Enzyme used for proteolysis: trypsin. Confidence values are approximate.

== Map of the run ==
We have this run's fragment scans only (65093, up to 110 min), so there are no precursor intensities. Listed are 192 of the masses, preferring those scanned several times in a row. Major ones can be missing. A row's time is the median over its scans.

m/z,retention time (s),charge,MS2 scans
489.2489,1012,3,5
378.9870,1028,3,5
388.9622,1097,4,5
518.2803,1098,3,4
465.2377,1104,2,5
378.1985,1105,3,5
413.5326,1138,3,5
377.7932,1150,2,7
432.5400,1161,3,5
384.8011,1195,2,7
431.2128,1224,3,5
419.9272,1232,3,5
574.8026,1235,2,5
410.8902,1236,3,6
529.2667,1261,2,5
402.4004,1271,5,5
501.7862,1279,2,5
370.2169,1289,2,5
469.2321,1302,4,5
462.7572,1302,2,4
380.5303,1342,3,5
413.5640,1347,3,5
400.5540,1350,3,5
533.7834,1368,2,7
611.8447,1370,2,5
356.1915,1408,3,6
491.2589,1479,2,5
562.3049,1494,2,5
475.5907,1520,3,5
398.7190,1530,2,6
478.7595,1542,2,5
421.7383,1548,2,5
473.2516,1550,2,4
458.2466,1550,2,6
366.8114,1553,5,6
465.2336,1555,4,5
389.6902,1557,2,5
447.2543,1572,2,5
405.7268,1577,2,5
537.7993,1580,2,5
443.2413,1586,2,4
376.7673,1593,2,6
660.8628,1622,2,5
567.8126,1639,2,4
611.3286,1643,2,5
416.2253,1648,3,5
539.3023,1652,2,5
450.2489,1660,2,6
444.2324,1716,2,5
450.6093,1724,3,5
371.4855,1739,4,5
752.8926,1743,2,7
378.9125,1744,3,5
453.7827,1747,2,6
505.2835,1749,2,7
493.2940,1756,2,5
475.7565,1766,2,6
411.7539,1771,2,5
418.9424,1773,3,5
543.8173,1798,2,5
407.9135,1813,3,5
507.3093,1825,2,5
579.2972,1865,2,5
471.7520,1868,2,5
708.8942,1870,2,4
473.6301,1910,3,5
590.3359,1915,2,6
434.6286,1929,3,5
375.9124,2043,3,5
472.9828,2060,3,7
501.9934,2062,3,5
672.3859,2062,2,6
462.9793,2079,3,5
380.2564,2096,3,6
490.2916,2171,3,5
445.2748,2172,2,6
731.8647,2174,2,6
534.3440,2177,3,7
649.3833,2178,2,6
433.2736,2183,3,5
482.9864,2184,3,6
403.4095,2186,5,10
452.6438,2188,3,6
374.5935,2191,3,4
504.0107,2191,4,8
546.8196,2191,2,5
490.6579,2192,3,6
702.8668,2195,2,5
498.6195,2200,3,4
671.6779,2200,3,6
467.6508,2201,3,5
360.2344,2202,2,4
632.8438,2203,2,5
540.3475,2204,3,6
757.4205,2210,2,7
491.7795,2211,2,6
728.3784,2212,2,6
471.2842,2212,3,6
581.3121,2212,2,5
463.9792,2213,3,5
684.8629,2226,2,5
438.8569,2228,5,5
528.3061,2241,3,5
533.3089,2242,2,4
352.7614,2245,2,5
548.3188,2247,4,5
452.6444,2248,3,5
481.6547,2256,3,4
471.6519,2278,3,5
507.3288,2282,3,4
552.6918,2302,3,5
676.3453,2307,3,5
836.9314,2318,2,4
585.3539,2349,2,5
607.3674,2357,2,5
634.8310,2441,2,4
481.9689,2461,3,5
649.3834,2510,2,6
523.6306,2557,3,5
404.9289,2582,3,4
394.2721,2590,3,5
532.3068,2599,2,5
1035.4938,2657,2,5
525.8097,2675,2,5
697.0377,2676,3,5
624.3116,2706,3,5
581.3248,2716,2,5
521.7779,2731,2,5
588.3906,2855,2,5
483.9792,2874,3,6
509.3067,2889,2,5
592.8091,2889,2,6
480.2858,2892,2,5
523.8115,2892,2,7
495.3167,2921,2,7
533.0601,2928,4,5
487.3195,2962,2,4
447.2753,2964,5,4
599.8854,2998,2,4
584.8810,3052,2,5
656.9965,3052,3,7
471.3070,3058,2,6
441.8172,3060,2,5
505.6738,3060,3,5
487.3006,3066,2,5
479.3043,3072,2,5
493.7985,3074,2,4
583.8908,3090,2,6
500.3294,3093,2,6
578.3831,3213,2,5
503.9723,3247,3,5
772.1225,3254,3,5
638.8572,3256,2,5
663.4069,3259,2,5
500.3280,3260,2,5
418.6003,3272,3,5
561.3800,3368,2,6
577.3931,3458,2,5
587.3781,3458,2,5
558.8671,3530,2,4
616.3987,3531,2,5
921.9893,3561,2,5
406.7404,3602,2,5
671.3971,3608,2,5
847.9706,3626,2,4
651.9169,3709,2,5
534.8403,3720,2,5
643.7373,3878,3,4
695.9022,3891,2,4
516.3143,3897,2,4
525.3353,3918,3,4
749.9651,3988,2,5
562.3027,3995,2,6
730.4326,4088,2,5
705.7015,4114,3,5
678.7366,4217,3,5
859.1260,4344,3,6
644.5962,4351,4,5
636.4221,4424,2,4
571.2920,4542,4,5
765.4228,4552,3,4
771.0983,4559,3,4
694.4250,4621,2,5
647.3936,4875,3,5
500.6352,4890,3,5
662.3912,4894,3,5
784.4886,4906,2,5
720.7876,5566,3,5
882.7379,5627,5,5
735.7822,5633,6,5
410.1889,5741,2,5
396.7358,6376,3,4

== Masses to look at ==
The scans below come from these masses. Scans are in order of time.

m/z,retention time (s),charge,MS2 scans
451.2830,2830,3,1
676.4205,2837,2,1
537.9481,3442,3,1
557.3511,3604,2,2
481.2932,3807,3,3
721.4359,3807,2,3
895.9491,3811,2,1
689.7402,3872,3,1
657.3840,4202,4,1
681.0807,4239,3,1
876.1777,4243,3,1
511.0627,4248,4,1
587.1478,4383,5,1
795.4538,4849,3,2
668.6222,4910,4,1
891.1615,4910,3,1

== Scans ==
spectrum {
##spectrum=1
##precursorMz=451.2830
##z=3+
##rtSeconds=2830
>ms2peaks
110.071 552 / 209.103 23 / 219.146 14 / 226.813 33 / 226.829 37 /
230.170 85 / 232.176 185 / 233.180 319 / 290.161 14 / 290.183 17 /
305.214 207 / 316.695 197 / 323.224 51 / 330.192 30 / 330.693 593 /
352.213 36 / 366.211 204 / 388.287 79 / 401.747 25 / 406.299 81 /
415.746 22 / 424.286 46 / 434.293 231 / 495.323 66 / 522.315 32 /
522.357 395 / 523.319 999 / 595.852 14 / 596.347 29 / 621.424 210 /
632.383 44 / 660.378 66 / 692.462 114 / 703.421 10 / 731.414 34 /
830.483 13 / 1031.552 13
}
Matched peaks:
m/z 522.357: y2
m/z 621.424: y3
m/z 692.462: y4
m/z 523.319: b2
m/z 660.378: b3
m/z 330.693: b3^2
m/z 731.414: b4
m/z 366.211: b4^2
m/z 830.483: b5
m/z 415.746: b5^2
m/z 434.293: y1-NH3
m/z 424.286: a1
m/z 495.323: a2
m/z 632.383: a3
m/z 703.421: a4
m/z 209.103: internal AH
m/z 110.071: imm H
m/z 305.214: cleaved tag
Suggested sequence: [TMTpro]-FAHAVAK[TMTpro]
Assignment confidence: 95%

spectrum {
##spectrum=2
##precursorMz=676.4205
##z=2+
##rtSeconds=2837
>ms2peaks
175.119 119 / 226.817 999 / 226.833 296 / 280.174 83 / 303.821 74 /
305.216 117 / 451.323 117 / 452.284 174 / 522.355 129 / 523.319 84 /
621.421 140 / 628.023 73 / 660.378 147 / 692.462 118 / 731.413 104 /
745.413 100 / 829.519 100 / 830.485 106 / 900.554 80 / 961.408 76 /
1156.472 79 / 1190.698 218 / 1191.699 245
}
The same neutral mass as scan 1, at another charge and at about the same time. Shared peaks include scan 1's b2, b3, b4, b5, y2, y3 and y4.
Matched peaks:
m/z 451.323: y1
m/z 522.355: y2
m/z 621.421: y3
m/z 692.462: y4
m/z 829.519: y5
m/z 900.554: y6
m/z 452.284: b1
m/z 523.319: b2
m/z 660.378: b3
m/z 731.413: b4
m/z 830.485: b5
m/z 305.216: cleaved tag
Suggested sequence: [TMTpro]-FAHAVAK[TMTpro]
Assignment confidence: 99%

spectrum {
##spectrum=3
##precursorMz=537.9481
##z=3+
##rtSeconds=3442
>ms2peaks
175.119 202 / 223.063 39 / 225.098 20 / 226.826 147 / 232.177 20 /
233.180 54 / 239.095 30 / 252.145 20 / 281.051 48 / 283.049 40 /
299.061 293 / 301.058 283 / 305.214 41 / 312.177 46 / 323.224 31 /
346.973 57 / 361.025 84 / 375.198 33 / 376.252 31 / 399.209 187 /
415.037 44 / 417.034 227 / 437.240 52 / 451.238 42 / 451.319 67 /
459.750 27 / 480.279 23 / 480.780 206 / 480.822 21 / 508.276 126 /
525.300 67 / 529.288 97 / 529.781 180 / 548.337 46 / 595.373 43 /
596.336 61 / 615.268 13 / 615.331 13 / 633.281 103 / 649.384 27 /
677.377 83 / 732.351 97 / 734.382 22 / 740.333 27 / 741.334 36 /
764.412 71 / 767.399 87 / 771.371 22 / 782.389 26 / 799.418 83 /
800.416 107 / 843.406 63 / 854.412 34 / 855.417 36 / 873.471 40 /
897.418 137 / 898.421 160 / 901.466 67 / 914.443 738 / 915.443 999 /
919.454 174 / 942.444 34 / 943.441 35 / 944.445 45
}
Matched peaks:
m/z 175.119: y1
m/z 375.198: y3
m/z 633.281: y5
m/z 732.351: y6
m/z 525.300: b2
m/z 596.336: b3
m/z 767.399: b5
m/z 615.268: y5-H2O
m/z 305.214: cleaved tag
Suggested sequence: [TMTpro]-GYANGLVEEAER
Assignment confidence: 90%

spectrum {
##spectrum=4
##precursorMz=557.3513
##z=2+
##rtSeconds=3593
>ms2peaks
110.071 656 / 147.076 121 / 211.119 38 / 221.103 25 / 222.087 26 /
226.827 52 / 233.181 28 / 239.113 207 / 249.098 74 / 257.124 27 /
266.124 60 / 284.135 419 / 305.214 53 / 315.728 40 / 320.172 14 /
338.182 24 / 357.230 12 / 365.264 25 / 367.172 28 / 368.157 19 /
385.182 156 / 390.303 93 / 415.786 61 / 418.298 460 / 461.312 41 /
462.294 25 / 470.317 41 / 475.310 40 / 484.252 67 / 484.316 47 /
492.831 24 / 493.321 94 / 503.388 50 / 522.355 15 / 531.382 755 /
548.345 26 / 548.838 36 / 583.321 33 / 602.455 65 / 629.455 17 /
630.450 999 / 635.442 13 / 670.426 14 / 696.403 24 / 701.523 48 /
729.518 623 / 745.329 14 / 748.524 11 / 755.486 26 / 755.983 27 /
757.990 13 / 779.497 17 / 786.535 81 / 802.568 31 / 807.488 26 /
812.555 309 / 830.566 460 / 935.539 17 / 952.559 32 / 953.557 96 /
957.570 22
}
Matched peaks:
m/z 147.076: y1
m/z 284.135: y2
m/z 385.182: y3
m/z 484.252: y4
m/z 583.321: y5
m/z 696.403: y6
m/z 418.298: b1
m/z 531.382: b2
m/z 630.450: b3
m/z 729.518: b4
m/z 830.566: b5
m/z 484.316: b6^2
m/z 266.124: y2-H2O
m/z 367.172: y3-H2O
m/z 368.157: y3-NH3
m/z 812.555: b5-H2O
m/z 475.310: b6-H2O^2
m/z 390.303: a1
m/z 503.388: a2
m/z 602.455: a3
m/z 701.523: a4
m/z 802.568: a5
m/z 548.345: p-H2O^2
m/z 548.838: p-NH3^2
m/z 211.119: internal TH-CO
m/z 221.103: internal TH-H2O
m/z 239.113: internal TH
m/z 320.172: internal VTH-H2O
m/z 338.182: internal VTH
m/z 110.071: imm H
m/z 305.214: cleaved tag
Suggested sequence: [TMTpro]-LIVVTHQ
Assignment confidence: 99%

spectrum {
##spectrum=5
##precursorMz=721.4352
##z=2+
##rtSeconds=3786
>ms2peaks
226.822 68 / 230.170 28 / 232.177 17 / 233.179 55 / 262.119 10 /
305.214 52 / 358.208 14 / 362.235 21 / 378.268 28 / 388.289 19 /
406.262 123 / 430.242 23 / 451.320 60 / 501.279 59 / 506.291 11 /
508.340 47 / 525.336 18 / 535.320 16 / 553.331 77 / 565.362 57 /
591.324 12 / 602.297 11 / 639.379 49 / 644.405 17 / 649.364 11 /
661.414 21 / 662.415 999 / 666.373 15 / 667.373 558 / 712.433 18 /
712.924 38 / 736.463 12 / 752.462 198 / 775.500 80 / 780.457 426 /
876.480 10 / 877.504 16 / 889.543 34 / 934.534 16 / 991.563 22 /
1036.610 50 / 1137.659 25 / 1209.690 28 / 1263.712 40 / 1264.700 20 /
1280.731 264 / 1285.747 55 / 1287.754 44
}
Matched peaks:
m/z 451.320: y1
m/z 508.340: y2
m/z 565.362: y3
m/z 662.415: y4
m/z 775.500: y5
m/z 889.543: y6
m/z 1036.610: y7
m/z 406.262: b1
m/z 553.331: b2
m/z 667.373: b3
m/z 780.457: b4
m/z 877.504: b5
m/z 934.534: b6
m/z 644.405: y4-H2O
m/z 535.320: b2-H2O
m/z 649.364: b3-H2O
m/z 378.268: a1
m/z 525.336: a2
m/z 639.379: a3
m/z 752.462: a4
m/z 712.433: p-H2O^2
m/z 712.924: p-NH3^2
m/z 262.119: internal FN
m/z 305.214: cleaved tag
Suggested sequence: [TMTpro]-TFNIPGGK[TMTpro]
Assignment confidence: 99%

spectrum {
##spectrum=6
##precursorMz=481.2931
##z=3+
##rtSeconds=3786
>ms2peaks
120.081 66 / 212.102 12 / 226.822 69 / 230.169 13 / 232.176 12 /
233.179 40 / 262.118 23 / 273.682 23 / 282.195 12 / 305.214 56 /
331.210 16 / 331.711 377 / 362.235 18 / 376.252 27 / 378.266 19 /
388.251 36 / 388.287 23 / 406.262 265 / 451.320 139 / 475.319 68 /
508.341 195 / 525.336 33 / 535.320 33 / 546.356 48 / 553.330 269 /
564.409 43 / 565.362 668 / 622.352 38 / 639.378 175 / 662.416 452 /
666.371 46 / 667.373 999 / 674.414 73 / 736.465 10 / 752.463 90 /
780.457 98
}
The same neutral mass as scan 5, at another charge and at about the same time. The peaks in common include scan 5's b1, b2, b3, b4, y1, y2, y3 and y4.
Matched peaks:
m/z 451.320: y1
m/z 508.341: y2
m/z 565.362: y3
m/z 662.416: y4
m/z 331.711: y4^2
m/z 388.251: y5^2
m/z 406.262: b1
m/z 553.330: b2
m/z 667.373: b3
m/z 780.457: b4
m/z 535.320: b2-H2O
m/z 378.266: a1
m/z 525.336: a2
m/z 639.378: a3
m/z 752.463: a4
m/z 212.102: internal PGG
m/z 262.118: internal FN
m/z 120.081: imm F
m/z 305.214: cleaved tag
Suggested sequence: [TMTpro]-TFNIPGGK[TMTpro]
Assignment confidence: 99%

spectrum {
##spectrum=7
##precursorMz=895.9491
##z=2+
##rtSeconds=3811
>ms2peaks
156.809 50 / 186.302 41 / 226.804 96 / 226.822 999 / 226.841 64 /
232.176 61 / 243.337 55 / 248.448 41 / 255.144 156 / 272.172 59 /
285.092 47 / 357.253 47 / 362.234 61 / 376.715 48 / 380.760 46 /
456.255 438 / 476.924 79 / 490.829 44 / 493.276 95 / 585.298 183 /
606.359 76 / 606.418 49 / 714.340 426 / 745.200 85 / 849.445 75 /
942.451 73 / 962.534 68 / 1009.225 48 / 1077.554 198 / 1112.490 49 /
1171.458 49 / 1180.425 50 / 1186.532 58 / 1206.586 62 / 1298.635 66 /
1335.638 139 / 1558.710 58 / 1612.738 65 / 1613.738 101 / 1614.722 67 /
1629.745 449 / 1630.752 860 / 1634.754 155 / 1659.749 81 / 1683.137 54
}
Matched peaks:
m/z 272.172: y2
m/z 456.255: y4
m/z 585.298: y5
m/z 714.340: y6
m/z 942.451: y8
m/z 362.234: b1
m/z 493.276: b2
m/z 606.359: b3
m/z 849.445: b5
m/z 962.534: b6
m/z 1077.554: b7
m/z 1206.586: b8
m/z 1335.638: b9
m/z 255.144: y2-NH3
Suggested sequence: [TMTpro]-GMLNELDEEPSPR
Assignment confidence: 99%

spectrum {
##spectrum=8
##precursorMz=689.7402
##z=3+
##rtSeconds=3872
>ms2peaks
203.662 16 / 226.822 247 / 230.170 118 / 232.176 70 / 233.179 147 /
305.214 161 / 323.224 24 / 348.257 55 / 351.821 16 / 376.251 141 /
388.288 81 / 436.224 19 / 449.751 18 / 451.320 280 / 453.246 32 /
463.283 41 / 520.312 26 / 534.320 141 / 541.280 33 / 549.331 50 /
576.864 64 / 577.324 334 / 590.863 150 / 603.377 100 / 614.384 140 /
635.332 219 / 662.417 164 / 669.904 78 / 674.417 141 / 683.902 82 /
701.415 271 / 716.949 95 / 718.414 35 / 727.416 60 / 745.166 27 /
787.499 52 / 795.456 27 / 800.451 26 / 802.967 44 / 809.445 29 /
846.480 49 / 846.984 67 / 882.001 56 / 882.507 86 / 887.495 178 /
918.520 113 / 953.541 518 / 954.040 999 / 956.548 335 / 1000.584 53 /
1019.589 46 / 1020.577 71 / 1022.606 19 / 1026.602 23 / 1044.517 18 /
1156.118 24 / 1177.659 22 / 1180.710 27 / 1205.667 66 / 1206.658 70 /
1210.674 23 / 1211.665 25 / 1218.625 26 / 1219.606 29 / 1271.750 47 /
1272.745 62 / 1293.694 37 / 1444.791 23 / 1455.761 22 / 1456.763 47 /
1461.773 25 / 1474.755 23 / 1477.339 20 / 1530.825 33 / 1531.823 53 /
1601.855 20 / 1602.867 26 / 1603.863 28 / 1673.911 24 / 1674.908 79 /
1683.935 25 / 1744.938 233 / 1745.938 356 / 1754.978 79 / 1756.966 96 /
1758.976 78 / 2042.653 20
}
Matched peaks:
m/z 451.320: y1
m/z 614.384: y2
m/z 701.415: y3
m/z 887.495: y4
m/z 1000.584: y5
m/z 716.949: y6^2
m/z 802.967: y8^2
m/z 846.480: y9^2
m/z 376.251: b1
m/z 463.283: b2
m/z 635.332: b4
m/z 534.320: b5^2
m/z 1180.710: b6
m/z 590.863: b6^2
m/z 683.902: b7^2
m/z 727.416: b8^2
m/z 718.414: b8-H2O^2
m/z 348.257: a1
m/z 305.214: cleaved tag
m/z 846.984: y9^2 M+1
Suggested sequence: [TMTpro]-ASGDK[TMTpro]LWSYK[TMTpro]
Assignment confidence: 99%

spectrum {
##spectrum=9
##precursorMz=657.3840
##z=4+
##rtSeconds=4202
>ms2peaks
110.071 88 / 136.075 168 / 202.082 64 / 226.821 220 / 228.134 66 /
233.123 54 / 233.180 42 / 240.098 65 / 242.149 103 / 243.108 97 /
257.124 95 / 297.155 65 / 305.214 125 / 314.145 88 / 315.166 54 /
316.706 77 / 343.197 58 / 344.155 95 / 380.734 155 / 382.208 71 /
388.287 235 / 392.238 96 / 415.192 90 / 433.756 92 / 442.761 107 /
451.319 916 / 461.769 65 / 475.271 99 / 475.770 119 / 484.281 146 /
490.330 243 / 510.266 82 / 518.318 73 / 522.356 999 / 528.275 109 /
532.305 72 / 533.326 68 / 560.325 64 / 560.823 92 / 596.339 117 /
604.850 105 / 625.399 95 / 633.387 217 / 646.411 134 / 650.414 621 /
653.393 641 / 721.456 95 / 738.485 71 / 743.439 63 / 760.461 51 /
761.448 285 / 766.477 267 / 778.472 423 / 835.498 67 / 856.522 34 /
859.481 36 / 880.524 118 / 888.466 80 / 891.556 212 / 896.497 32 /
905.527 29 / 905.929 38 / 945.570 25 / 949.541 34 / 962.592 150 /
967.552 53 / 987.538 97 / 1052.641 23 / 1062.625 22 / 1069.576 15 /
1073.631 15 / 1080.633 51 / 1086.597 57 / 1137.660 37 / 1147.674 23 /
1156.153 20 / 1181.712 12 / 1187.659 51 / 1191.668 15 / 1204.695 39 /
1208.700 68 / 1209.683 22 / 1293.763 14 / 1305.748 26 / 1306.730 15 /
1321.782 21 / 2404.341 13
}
Matched peaks:
m/z 451.319: y1
m/z 522.356: y2
m/z 650.414: y3
m/z 778.472: y4
m/z 891.556: y5
m/z 962.592: y6
m/z 1147.674: y8
m/z 1204.695: y9
m/z 1305.748: y10
m/z 490.330: b2
m/z 653.393: b3
m/z 766.477: b4
m/z 880.524: b5
m/z 967.552: b6
m/z 484.281: b6^2
m/z 1080.633: b7
m/z 1137.660: b8
m/z 1208.700: b9
m/z 604.850: b9^2
m/z 1321.782: b10
m/z 633.387: y3-NH3
m/z 760.461: y4-H2O
m/z 761.448: y4-NH3
m/z 945.570: y6-NH3
m/z 1073.631: y7-NH3
m/z 1187.659: y9-NH3
m/z 949.541: b6-H2O
m/z 475.271: b6-H2O^2
m/z 475.770: b6-NH3^2
m/z 1062.625: b7-H2O
m/z 532.305: b7-NH3^2
m/z 560.325: b8-H2O^2
m/z 560.823: b8-NH3^2
m/z 1191.668: b9-NH3
m/z 596.339: b9-NH3^2
m/z 859.481: b15-H2O^2
m/z 625.399: a3
m/z 738.485: a4
m/z 1052.641: a7
m/z 202.082: internal NS
m/z 228.134: internal IN
m/z 242.149: internal LQ
m/z 243.108: internal GGQ
m/z 257.124: internal QQ
m/z 297.155: internal INS-H2O
m/z 314.145: internal GGQA
m/z 315.166: internal INS
m/z 343.197: internal GALT
m/z 344.155: internal TGGQ
m/z 136.075: imm Y
m/z 305.214: cleaved tag
Suggested sequence: K[TMTpro]GYINSLGALTGGQALQQAK[TMTpro]
Assignment confidence: 90%
Alternatives: [TMTpro]-KGYINSLGALTGGQALQQAK[TMTpro] [5%]

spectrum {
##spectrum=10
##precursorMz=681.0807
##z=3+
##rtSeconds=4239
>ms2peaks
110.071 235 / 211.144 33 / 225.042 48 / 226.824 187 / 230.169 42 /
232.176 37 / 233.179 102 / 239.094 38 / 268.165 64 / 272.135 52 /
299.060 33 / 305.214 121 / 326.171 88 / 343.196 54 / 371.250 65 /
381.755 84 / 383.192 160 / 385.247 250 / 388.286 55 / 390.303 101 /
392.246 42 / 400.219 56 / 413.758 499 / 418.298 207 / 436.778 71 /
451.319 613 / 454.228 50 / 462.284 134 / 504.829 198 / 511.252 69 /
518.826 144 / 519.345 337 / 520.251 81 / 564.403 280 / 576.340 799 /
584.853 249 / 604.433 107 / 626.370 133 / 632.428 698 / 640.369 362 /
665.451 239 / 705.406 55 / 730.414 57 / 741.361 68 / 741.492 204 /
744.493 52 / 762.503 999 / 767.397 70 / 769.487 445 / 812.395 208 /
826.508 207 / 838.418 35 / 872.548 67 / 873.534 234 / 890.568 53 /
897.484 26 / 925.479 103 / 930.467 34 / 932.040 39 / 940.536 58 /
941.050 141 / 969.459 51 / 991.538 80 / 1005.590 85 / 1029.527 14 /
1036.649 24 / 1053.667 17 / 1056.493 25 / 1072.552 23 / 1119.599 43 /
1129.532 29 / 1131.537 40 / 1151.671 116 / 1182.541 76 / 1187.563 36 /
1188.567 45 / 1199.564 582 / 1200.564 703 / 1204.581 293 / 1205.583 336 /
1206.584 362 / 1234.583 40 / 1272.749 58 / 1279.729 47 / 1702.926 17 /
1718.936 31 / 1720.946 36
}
Matched peaks:
m/z 451.319: y1
m/z 564.403: y2
m/z 665.451: y3
m/z 762.503: y4
m/z 381.755: y4^2
m/z 890.568: y5
m/z 1005.590: y6
m/z 1272.749: y9
m/z 705.406: y10^2
m/z 418.298: b1
m/z 519.345: b2
m/z 632.428: b3
m/z 769.487: b4
m/z 385.247: b4^2
m/z 826.508: b5
m/z 413.758: b5^2
m/z 462.284: b6^2
m/z 1036.649: b7
m/z 518.826: b7^2
m/z 1151.671: b8
m/z 576.340: b8^2
m/z 1279.729: b9
m/z 640.369: b9^2
m/z 744.493: y4-H2O
m/z 872.548: y5-H2O
m/z 873.534: y5-NH3
m/z 436.778: y5-H2O^2
m/z 730.414: b11-H2O^2
m/z 390.303: a1
m/z 604.433: a3
m/z 741.492: a4
m/z 211.144: internal PL
m/z 268.165: internal GPL
m/z 326.171: internal PLD
m/z 383.192: internal GPLD
m/z 454.228: internal PLDQ
m/z 110.071: imm H
m/z 305.214: cleaved tag
Suggested sequence: [TMTpro]-ITLHGPLDQPTLK[TMTpro]
Assignment confidence: 99%
Likely interfering peptide: [TMTpro]-SMSMAIFNR/2 at m/z 680.86, with b4 741.361, b5 812.395, y7 838.418, b6 925.479, y8 969.459, b7 1072.552

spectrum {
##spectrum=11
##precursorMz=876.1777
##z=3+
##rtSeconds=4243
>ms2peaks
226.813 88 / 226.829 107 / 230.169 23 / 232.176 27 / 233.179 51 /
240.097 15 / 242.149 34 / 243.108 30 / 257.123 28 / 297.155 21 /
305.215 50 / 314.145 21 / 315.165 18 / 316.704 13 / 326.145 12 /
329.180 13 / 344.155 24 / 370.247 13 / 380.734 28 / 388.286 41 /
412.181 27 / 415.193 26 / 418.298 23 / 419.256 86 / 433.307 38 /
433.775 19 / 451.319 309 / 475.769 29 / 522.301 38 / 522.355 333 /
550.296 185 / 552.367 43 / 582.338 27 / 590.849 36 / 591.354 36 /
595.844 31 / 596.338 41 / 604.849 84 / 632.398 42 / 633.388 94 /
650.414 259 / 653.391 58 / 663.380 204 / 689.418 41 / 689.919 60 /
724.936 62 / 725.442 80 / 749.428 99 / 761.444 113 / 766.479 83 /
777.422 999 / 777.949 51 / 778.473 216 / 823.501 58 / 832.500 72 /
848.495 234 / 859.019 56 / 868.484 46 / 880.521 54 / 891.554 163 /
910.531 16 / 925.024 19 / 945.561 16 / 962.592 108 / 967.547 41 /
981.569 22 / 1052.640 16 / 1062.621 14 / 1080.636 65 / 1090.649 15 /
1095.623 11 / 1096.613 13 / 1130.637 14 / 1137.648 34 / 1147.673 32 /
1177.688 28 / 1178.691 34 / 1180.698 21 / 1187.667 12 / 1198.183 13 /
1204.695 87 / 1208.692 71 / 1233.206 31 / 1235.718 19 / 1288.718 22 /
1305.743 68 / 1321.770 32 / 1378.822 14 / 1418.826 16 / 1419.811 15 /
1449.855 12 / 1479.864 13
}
The same neutral mass as scan 9, at another charge. Shared peaks include scan 9's y2, y3, y4, y5, y6, y8, y9 and y10.
Matched peaks:
m/z 451.319: y1
m/z 522.355: y2
m/z 650.414: y3
m/z 778.473: y4
m/z 891.554: y5
m/z 962.592: y6
m/z 1090.649: y7
m/z 1147.673: y8
m/z 1204.695: y9
m/z 1305.743: y10
m/z 1418.826: y11
m/z 653.391: b3
m/z 766.479: b4
m/z 880.521: b5
m/z 967.547: b6
m/z 1080.636: b7
m/z 1137.648: b8
m/z 1208.692: b9
m/z 604.849: b9^2
m/z 1321.770: b10
m/z 868.484: b15^2
m/z 925.024: b16^2
m/z 433.307: y1-H2O
m/z 633.388: y3-NH3
m/z 761.444: y4-NH3
m/z 945.561: y6-NH3
m/z 1130.637: y8-NH3
m/z 1187.667: y9-NH3
m/z 1288.718: y10-NH3
m/z 475.769: b6-NH3^2
m/z 1062.621: b7-H2O
m/z 595.844: b9-H2O^2
m/z 596.338: b9-NH3^2
m/z 1052.640: a7
m/z 1180.698: a9
m/z 242.149: internal LQ
m/z 243.108: internal GGQ
m/z 257.123: internal QQ
m/z 297.155: internal INS-H2O
m/z 314.145: internal GGQA
m/z 315.165: internal INS
m/z 329.180: internal SLGA
m/z 344.155: internal TGGQ
m/z 305.215: cleaved tag
Suggested sequence: K[TMTpro]GYINSLGALTGGQALQQAK[TMTpro]
Assignment confidence: 85%
Alternatives: [TMTpro]-KGYINSLGALTGGQALQQAK[TMTpro] [10%]

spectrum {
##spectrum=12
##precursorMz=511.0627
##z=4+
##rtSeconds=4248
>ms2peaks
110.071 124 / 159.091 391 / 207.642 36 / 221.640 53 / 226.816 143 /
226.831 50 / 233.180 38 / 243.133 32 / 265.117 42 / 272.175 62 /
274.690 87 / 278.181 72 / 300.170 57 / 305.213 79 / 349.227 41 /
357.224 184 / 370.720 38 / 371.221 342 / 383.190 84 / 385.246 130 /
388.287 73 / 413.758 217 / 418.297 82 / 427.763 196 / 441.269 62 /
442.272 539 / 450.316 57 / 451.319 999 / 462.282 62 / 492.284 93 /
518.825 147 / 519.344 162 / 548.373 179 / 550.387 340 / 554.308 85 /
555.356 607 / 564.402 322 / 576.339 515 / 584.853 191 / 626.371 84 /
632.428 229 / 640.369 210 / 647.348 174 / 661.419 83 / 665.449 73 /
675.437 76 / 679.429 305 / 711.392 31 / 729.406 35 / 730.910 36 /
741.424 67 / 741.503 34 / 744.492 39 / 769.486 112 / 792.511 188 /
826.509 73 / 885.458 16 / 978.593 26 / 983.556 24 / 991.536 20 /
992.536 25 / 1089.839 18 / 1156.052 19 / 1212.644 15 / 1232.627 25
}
Same neutral mass as scan 10, in a different charge state and at about the same time. Recurring here: that scan's b5^2, b6^2, b7^2, b8^2, b9^2, y1, y2 and y3.
Matched peaks:
m/z 451.319: y1
m/z 564.402: y2
m/z 665.449: y3
m/z 418.297: b1
m/z 519.344: b2
m/z 632.428: b3
m/z 769.486: b4
m/z 385.246: b4^2
m/z 826.509: b5
m/z 413.758: b5^2
m/z 462.282: b6^2
m/z 518.825: b7^2
m/z 576.339: b8^2
m/z 640.369: b9^2
m/z 744.492: y4-H2O
m/z 730.910: b11-NH3^2
m/z 383.190: internal GPLD
m/z 110.071: imm H
m/z 305.213: cleaved tag
Suggested sequence: [TMTpro]-ITLHGPLDQPTLK[TMTpro]
Assignment confidence: 99%
Likely interfering peptide: [TMTpro]-HLWLEVK[TMTpro]/3 at m/z 511.65, with y2 550.387, b2 555.356, y3 679.429, y4 792.511, y5 978.593, b5 983.556

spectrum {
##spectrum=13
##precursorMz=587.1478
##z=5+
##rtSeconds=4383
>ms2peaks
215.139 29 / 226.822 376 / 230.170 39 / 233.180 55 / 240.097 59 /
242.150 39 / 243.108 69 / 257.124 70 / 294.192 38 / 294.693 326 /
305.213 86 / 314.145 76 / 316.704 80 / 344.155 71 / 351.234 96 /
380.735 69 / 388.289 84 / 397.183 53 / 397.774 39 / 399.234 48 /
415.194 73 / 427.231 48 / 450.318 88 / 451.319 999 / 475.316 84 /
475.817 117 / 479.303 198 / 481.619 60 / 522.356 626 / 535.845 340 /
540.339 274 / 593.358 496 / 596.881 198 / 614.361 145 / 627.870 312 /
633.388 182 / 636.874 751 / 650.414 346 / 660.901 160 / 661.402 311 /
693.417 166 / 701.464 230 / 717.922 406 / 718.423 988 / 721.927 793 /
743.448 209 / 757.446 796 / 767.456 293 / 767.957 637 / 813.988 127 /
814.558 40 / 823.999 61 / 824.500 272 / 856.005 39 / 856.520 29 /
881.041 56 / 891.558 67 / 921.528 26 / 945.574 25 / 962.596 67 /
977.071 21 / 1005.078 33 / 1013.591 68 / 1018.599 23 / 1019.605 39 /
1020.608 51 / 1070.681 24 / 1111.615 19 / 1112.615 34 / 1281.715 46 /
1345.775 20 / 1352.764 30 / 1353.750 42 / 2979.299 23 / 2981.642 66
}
Relative to scan 11, this peptide measures about 305.19 Da heavier. Shared peaks include scan 11's y1, y2, y3, y5 and y6. Shifted by that mass, divided by the ion's charge: scan 11's b9^2 to 757.446.
Matched peaks:
m/z 451.319: y1
m/z 522.356: y2
m/z 650.414: y3
m/z 891.558: y5
m/z 962.596: y6
m/z 397.774: b2^2
m/z 479.303: b3^2
m/z 1070.681: b4
m/z 535.845: b4^2
m/z 593.358: b5^2
m/z 636.874: b6^2
m/z 693.417: b7^2
m/z 721.927: b8^2
m/z 757.446: b9^2
m/z 813.988: b10^2
m/z 921.528: b13^2
m/z 633.388: y3-NH3
m/z 945.574: y6-NH3
m/z 627.870: b6-H2O^2
m/z 856.005: b11-NH3^2
m/z 215.139: internal LT
m/z 242.150: internal LQ
m/z 243.108: internal GGQ
m/z 257.124: internal QQ
m/z 314.145: internal GGQA
m/z 344.155: internal TGGQ
m/z 305.213: cleaved tag
Suggested sequence: [TMTpro]-K[TMTpro]GYIN[Deamidated]SLGALTGGQALQQAK[TMTpro]
Assignment confidence: 99%

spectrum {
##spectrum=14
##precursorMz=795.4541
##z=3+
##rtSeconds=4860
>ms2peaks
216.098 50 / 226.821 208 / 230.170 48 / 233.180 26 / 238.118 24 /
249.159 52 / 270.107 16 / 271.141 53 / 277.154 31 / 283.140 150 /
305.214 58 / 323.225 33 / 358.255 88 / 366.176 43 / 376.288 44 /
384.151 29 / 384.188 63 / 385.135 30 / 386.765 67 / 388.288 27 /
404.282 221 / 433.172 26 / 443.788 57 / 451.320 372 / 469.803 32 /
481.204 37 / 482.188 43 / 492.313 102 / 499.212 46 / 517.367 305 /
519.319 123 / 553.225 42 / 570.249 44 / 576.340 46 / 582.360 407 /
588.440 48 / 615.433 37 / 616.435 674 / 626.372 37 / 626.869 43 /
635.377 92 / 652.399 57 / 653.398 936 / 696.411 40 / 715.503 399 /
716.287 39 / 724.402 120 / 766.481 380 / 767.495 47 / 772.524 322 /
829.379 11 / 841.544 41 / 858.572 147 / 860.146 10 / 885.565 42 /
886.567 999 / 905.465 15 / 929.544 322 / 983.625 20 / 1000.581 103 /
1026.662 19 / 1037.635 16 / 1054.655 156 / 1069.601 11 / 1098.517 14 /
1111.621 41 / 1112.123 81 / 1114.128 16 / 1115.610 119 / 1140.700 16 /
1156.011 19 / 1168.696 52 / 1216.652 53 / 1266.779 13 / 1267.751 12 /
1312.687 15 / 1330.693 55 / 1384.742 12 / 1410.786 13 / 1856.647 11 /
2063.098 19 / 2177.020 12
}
Matched peaks:
m/z 451.320: y1
m/z 582.360: y2
m/z 653.398: y3
m/z 766.481: y4
m/z 929.544: y5
m/z 1000.581: y6
m/z 1115.610: y7
m/z 1216.652: y8
m/z 1330.693: y9
m/z 404.282: b1
m/z 517.367: b2
m/z 616.435: b3
m/z 715.503: b4
m/z 772.524: b5
m/z 886.567: b6
m/z 983.625: b7
m/z 1054.655: b8
m/z 1168.696: b9
m/z 1312.687: y9-H2O
m/z 1037.635: b8-NH3
m/z 376.288: a1
m/z 588.440: a3
m/z 858.572: a6
m/z 1026.662: a8
m/z 1140.700: a9
m/z 216.098: internal NT
m/z 249.159: internal YI-CO
m/z 271.141: internal VGN
m/z 277.154: internal YI
m/z 283.140: internal NPA
m/z 384.188: internal PANT
m/z 499.212: internal PANTN[Deamidated]
m/z 570.249: internal PANTN[Deamidated]A
m/z 305.214: cleaved tag
Suggested sequence: [TMTpro]-VLVVGNPANTN[Deamidated]AYIAMK[TMTpro]
Assignment confidence: 99%

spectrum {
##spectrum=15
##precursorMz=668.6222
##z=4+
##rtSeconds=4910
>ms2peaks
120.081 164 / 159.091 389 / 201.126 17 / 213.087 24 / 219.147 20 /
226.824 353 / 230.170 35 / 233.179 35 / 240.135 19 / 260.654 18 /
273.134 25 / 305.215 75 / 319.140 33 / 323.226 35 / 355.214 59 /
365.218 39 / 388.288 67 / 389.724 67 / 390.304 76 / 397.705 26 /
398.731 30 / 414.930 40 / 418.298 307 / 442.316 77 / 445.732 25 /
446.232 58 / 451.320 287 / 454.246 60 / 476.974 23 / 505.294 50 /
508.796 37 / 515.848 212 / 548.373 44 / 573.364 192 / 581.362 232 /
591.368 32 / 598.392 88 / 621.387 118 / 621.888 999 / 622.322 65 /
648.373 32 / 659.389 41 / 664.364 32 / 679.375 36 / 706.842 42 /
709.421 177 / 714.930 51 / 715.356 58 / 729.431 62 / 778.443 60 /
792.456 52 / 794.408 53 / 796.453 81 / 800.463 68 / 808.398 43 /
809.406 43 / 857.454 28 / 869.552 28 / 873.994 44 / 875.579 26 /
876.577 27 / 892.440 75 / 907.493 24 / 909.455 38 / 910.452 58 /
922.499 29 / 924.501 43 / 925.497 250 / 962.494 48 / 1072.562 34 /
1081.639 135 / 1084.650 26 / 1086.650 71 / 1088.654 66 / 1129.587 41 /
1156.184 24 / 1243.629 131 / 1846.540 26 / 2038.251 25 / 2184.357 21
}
Matched peaks:
m/z 451.320: y1
m/z 442.316: y2^2
m/z 515.848: y3^2
m/z 573.364: y4^2
m/z 621.888: y5^2
m/z 414.930: y5^3
m/z 714.930: y6^2
m/z 800.463: y8^2
m/z 873.994: y9^2
m/z 418.298: b1
m/z 581.362: b2
m/z 709.421: b3
m/z 796.453: b4
m/z 925.497: b5
m/z 1072.562: b6
m/z 1129.587: b7
m/z 1243.629: b8
m/z 778.443: b4-H2O
m/z 907.493: b5-H2O
m/z 390.304: a1
m/z 664.364: p-NH3^4
m/z 213.087: internal PD
m/z 319.140: internal FGN
m/z 792.456: internal PDFK[TMTpro]
m/z 120.081: imm F
m/z 159.091: imm W
m/z 305.215: cleaved tag
Suggested sequence: [TMTpro]-IYQSEFGNWPDFK[TMTpro]K[TMTpro]
Assignment confidence: 99%

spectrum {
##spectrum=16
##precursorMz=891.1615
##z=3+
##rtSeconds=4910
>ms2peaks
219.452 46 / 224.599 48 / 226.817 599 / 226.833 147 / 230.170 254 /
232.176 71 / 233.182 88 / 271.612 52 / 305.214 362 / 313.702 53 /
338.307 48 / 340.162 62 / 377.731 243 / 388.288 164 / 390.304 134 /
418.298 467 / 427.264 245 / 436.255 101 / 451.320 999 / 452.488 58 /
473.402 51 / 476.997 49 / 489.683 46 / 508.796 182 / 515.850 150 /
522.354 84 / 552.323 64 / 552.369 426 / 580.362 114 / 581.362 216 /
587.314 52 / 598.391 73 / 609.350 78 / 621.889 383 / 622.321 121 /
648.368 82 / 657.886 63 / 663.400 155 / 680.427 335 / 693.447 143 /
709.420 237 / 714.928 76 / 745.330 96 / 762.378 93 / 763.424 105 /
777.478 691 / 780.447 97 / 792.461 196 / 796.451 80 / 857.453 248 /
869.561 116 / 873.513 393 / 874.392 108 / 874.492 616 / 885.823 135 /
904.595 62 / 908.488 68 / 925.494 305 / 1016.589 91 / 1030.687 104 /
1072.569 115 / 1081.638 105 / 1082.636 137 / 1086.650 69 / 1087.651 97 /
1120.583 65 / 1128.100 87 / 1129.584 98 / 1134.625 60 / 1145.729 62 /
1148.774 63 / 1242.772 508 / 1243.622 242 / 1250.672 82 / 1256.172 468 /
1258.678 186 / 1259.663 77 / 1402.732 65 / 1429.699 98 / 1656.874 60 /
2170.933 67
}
The same neutral mass as scan 15, in a different charge state and at about the same time. The peaks in common include that scan's b5, b6, b7, b8, y1, y3^2, y5^2 and y6^2.
Matched peaks:
m/z 451.320: y1
m/z 1030.687: y3
m/z 515.850: y3^2
m/z 1242.772: y5
m/z 621.889: y5^2
m/z 714.928: y6^2
m/z 418.298: b1
m/z 581.362: b2
m/z 709.420: b3
m/z 796.451: b4
m/z 925.494: b5
m/z 1072.569: b6
m/z 1129.584: b7
m/z 1243.622: b8
m/z 1429.699: b9
m/z 390.304: a1
m/z 792.461: internal PDFK[TMTpro]
m/z 305.214: cleaved tag
Suggested sequence: [TMTpro]-IYQSEFGNWPDFK[TMTpro]K[TMTpro]
Assignment confidence: 99%

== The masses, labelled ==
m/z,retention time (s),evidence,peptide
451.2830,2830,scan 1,[TMTpro]-FAHAVAK[TMTpro]
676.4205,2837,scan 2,[TMTpro]-FAHAVAK[TMTpro]
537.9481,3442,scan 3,[TMTpro]-GYANGLVEEAER
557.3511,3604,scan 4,[TMTpro]-LIVVTHQ
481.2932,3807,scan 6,[TMTpro]-TFNIPGGK[TMTpro]
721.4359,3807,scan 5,[TMTpro]-TFNIPGGK[TMTpro]
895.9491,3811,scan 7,[TMTpro]-GMLNELDEEPSPR
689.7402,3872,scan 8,[TMTpro]-ASGDK[TMTpro]LWSYK[TMTpro]
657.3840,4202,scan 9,K[TMTpro]GYINSLGALTGGQALQQAK[TMTpro] (site uncertain)
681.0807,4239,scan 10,[TMTpro]-ITLHGPLDQPTLK[TMTpro]
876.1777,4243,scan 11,K[TMTpro]GYINSLGALTGGQALQQAK[TMTpro] (site uncertain)
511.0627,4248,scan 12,[TMTpro]-ITLHGPLDQPTLK[TMTpro]
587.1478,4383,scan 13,[TMTpro]-K[TMTpro]GYIN[Deamidated]SLGALTGGQALQQAK[TMTpro]
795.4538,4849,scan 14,[TMTpro]-VLVVGNPANTN[Deamidated]AYIAMK[TMTpro]
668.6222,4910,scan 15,[TMTpro]-IYQSEFGNWPDFK[TMTpro]K[TMTpro]
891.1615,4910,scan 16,[TMTpro]-IYQSEFGNWPDFK[TMTpro]K[TMTpro]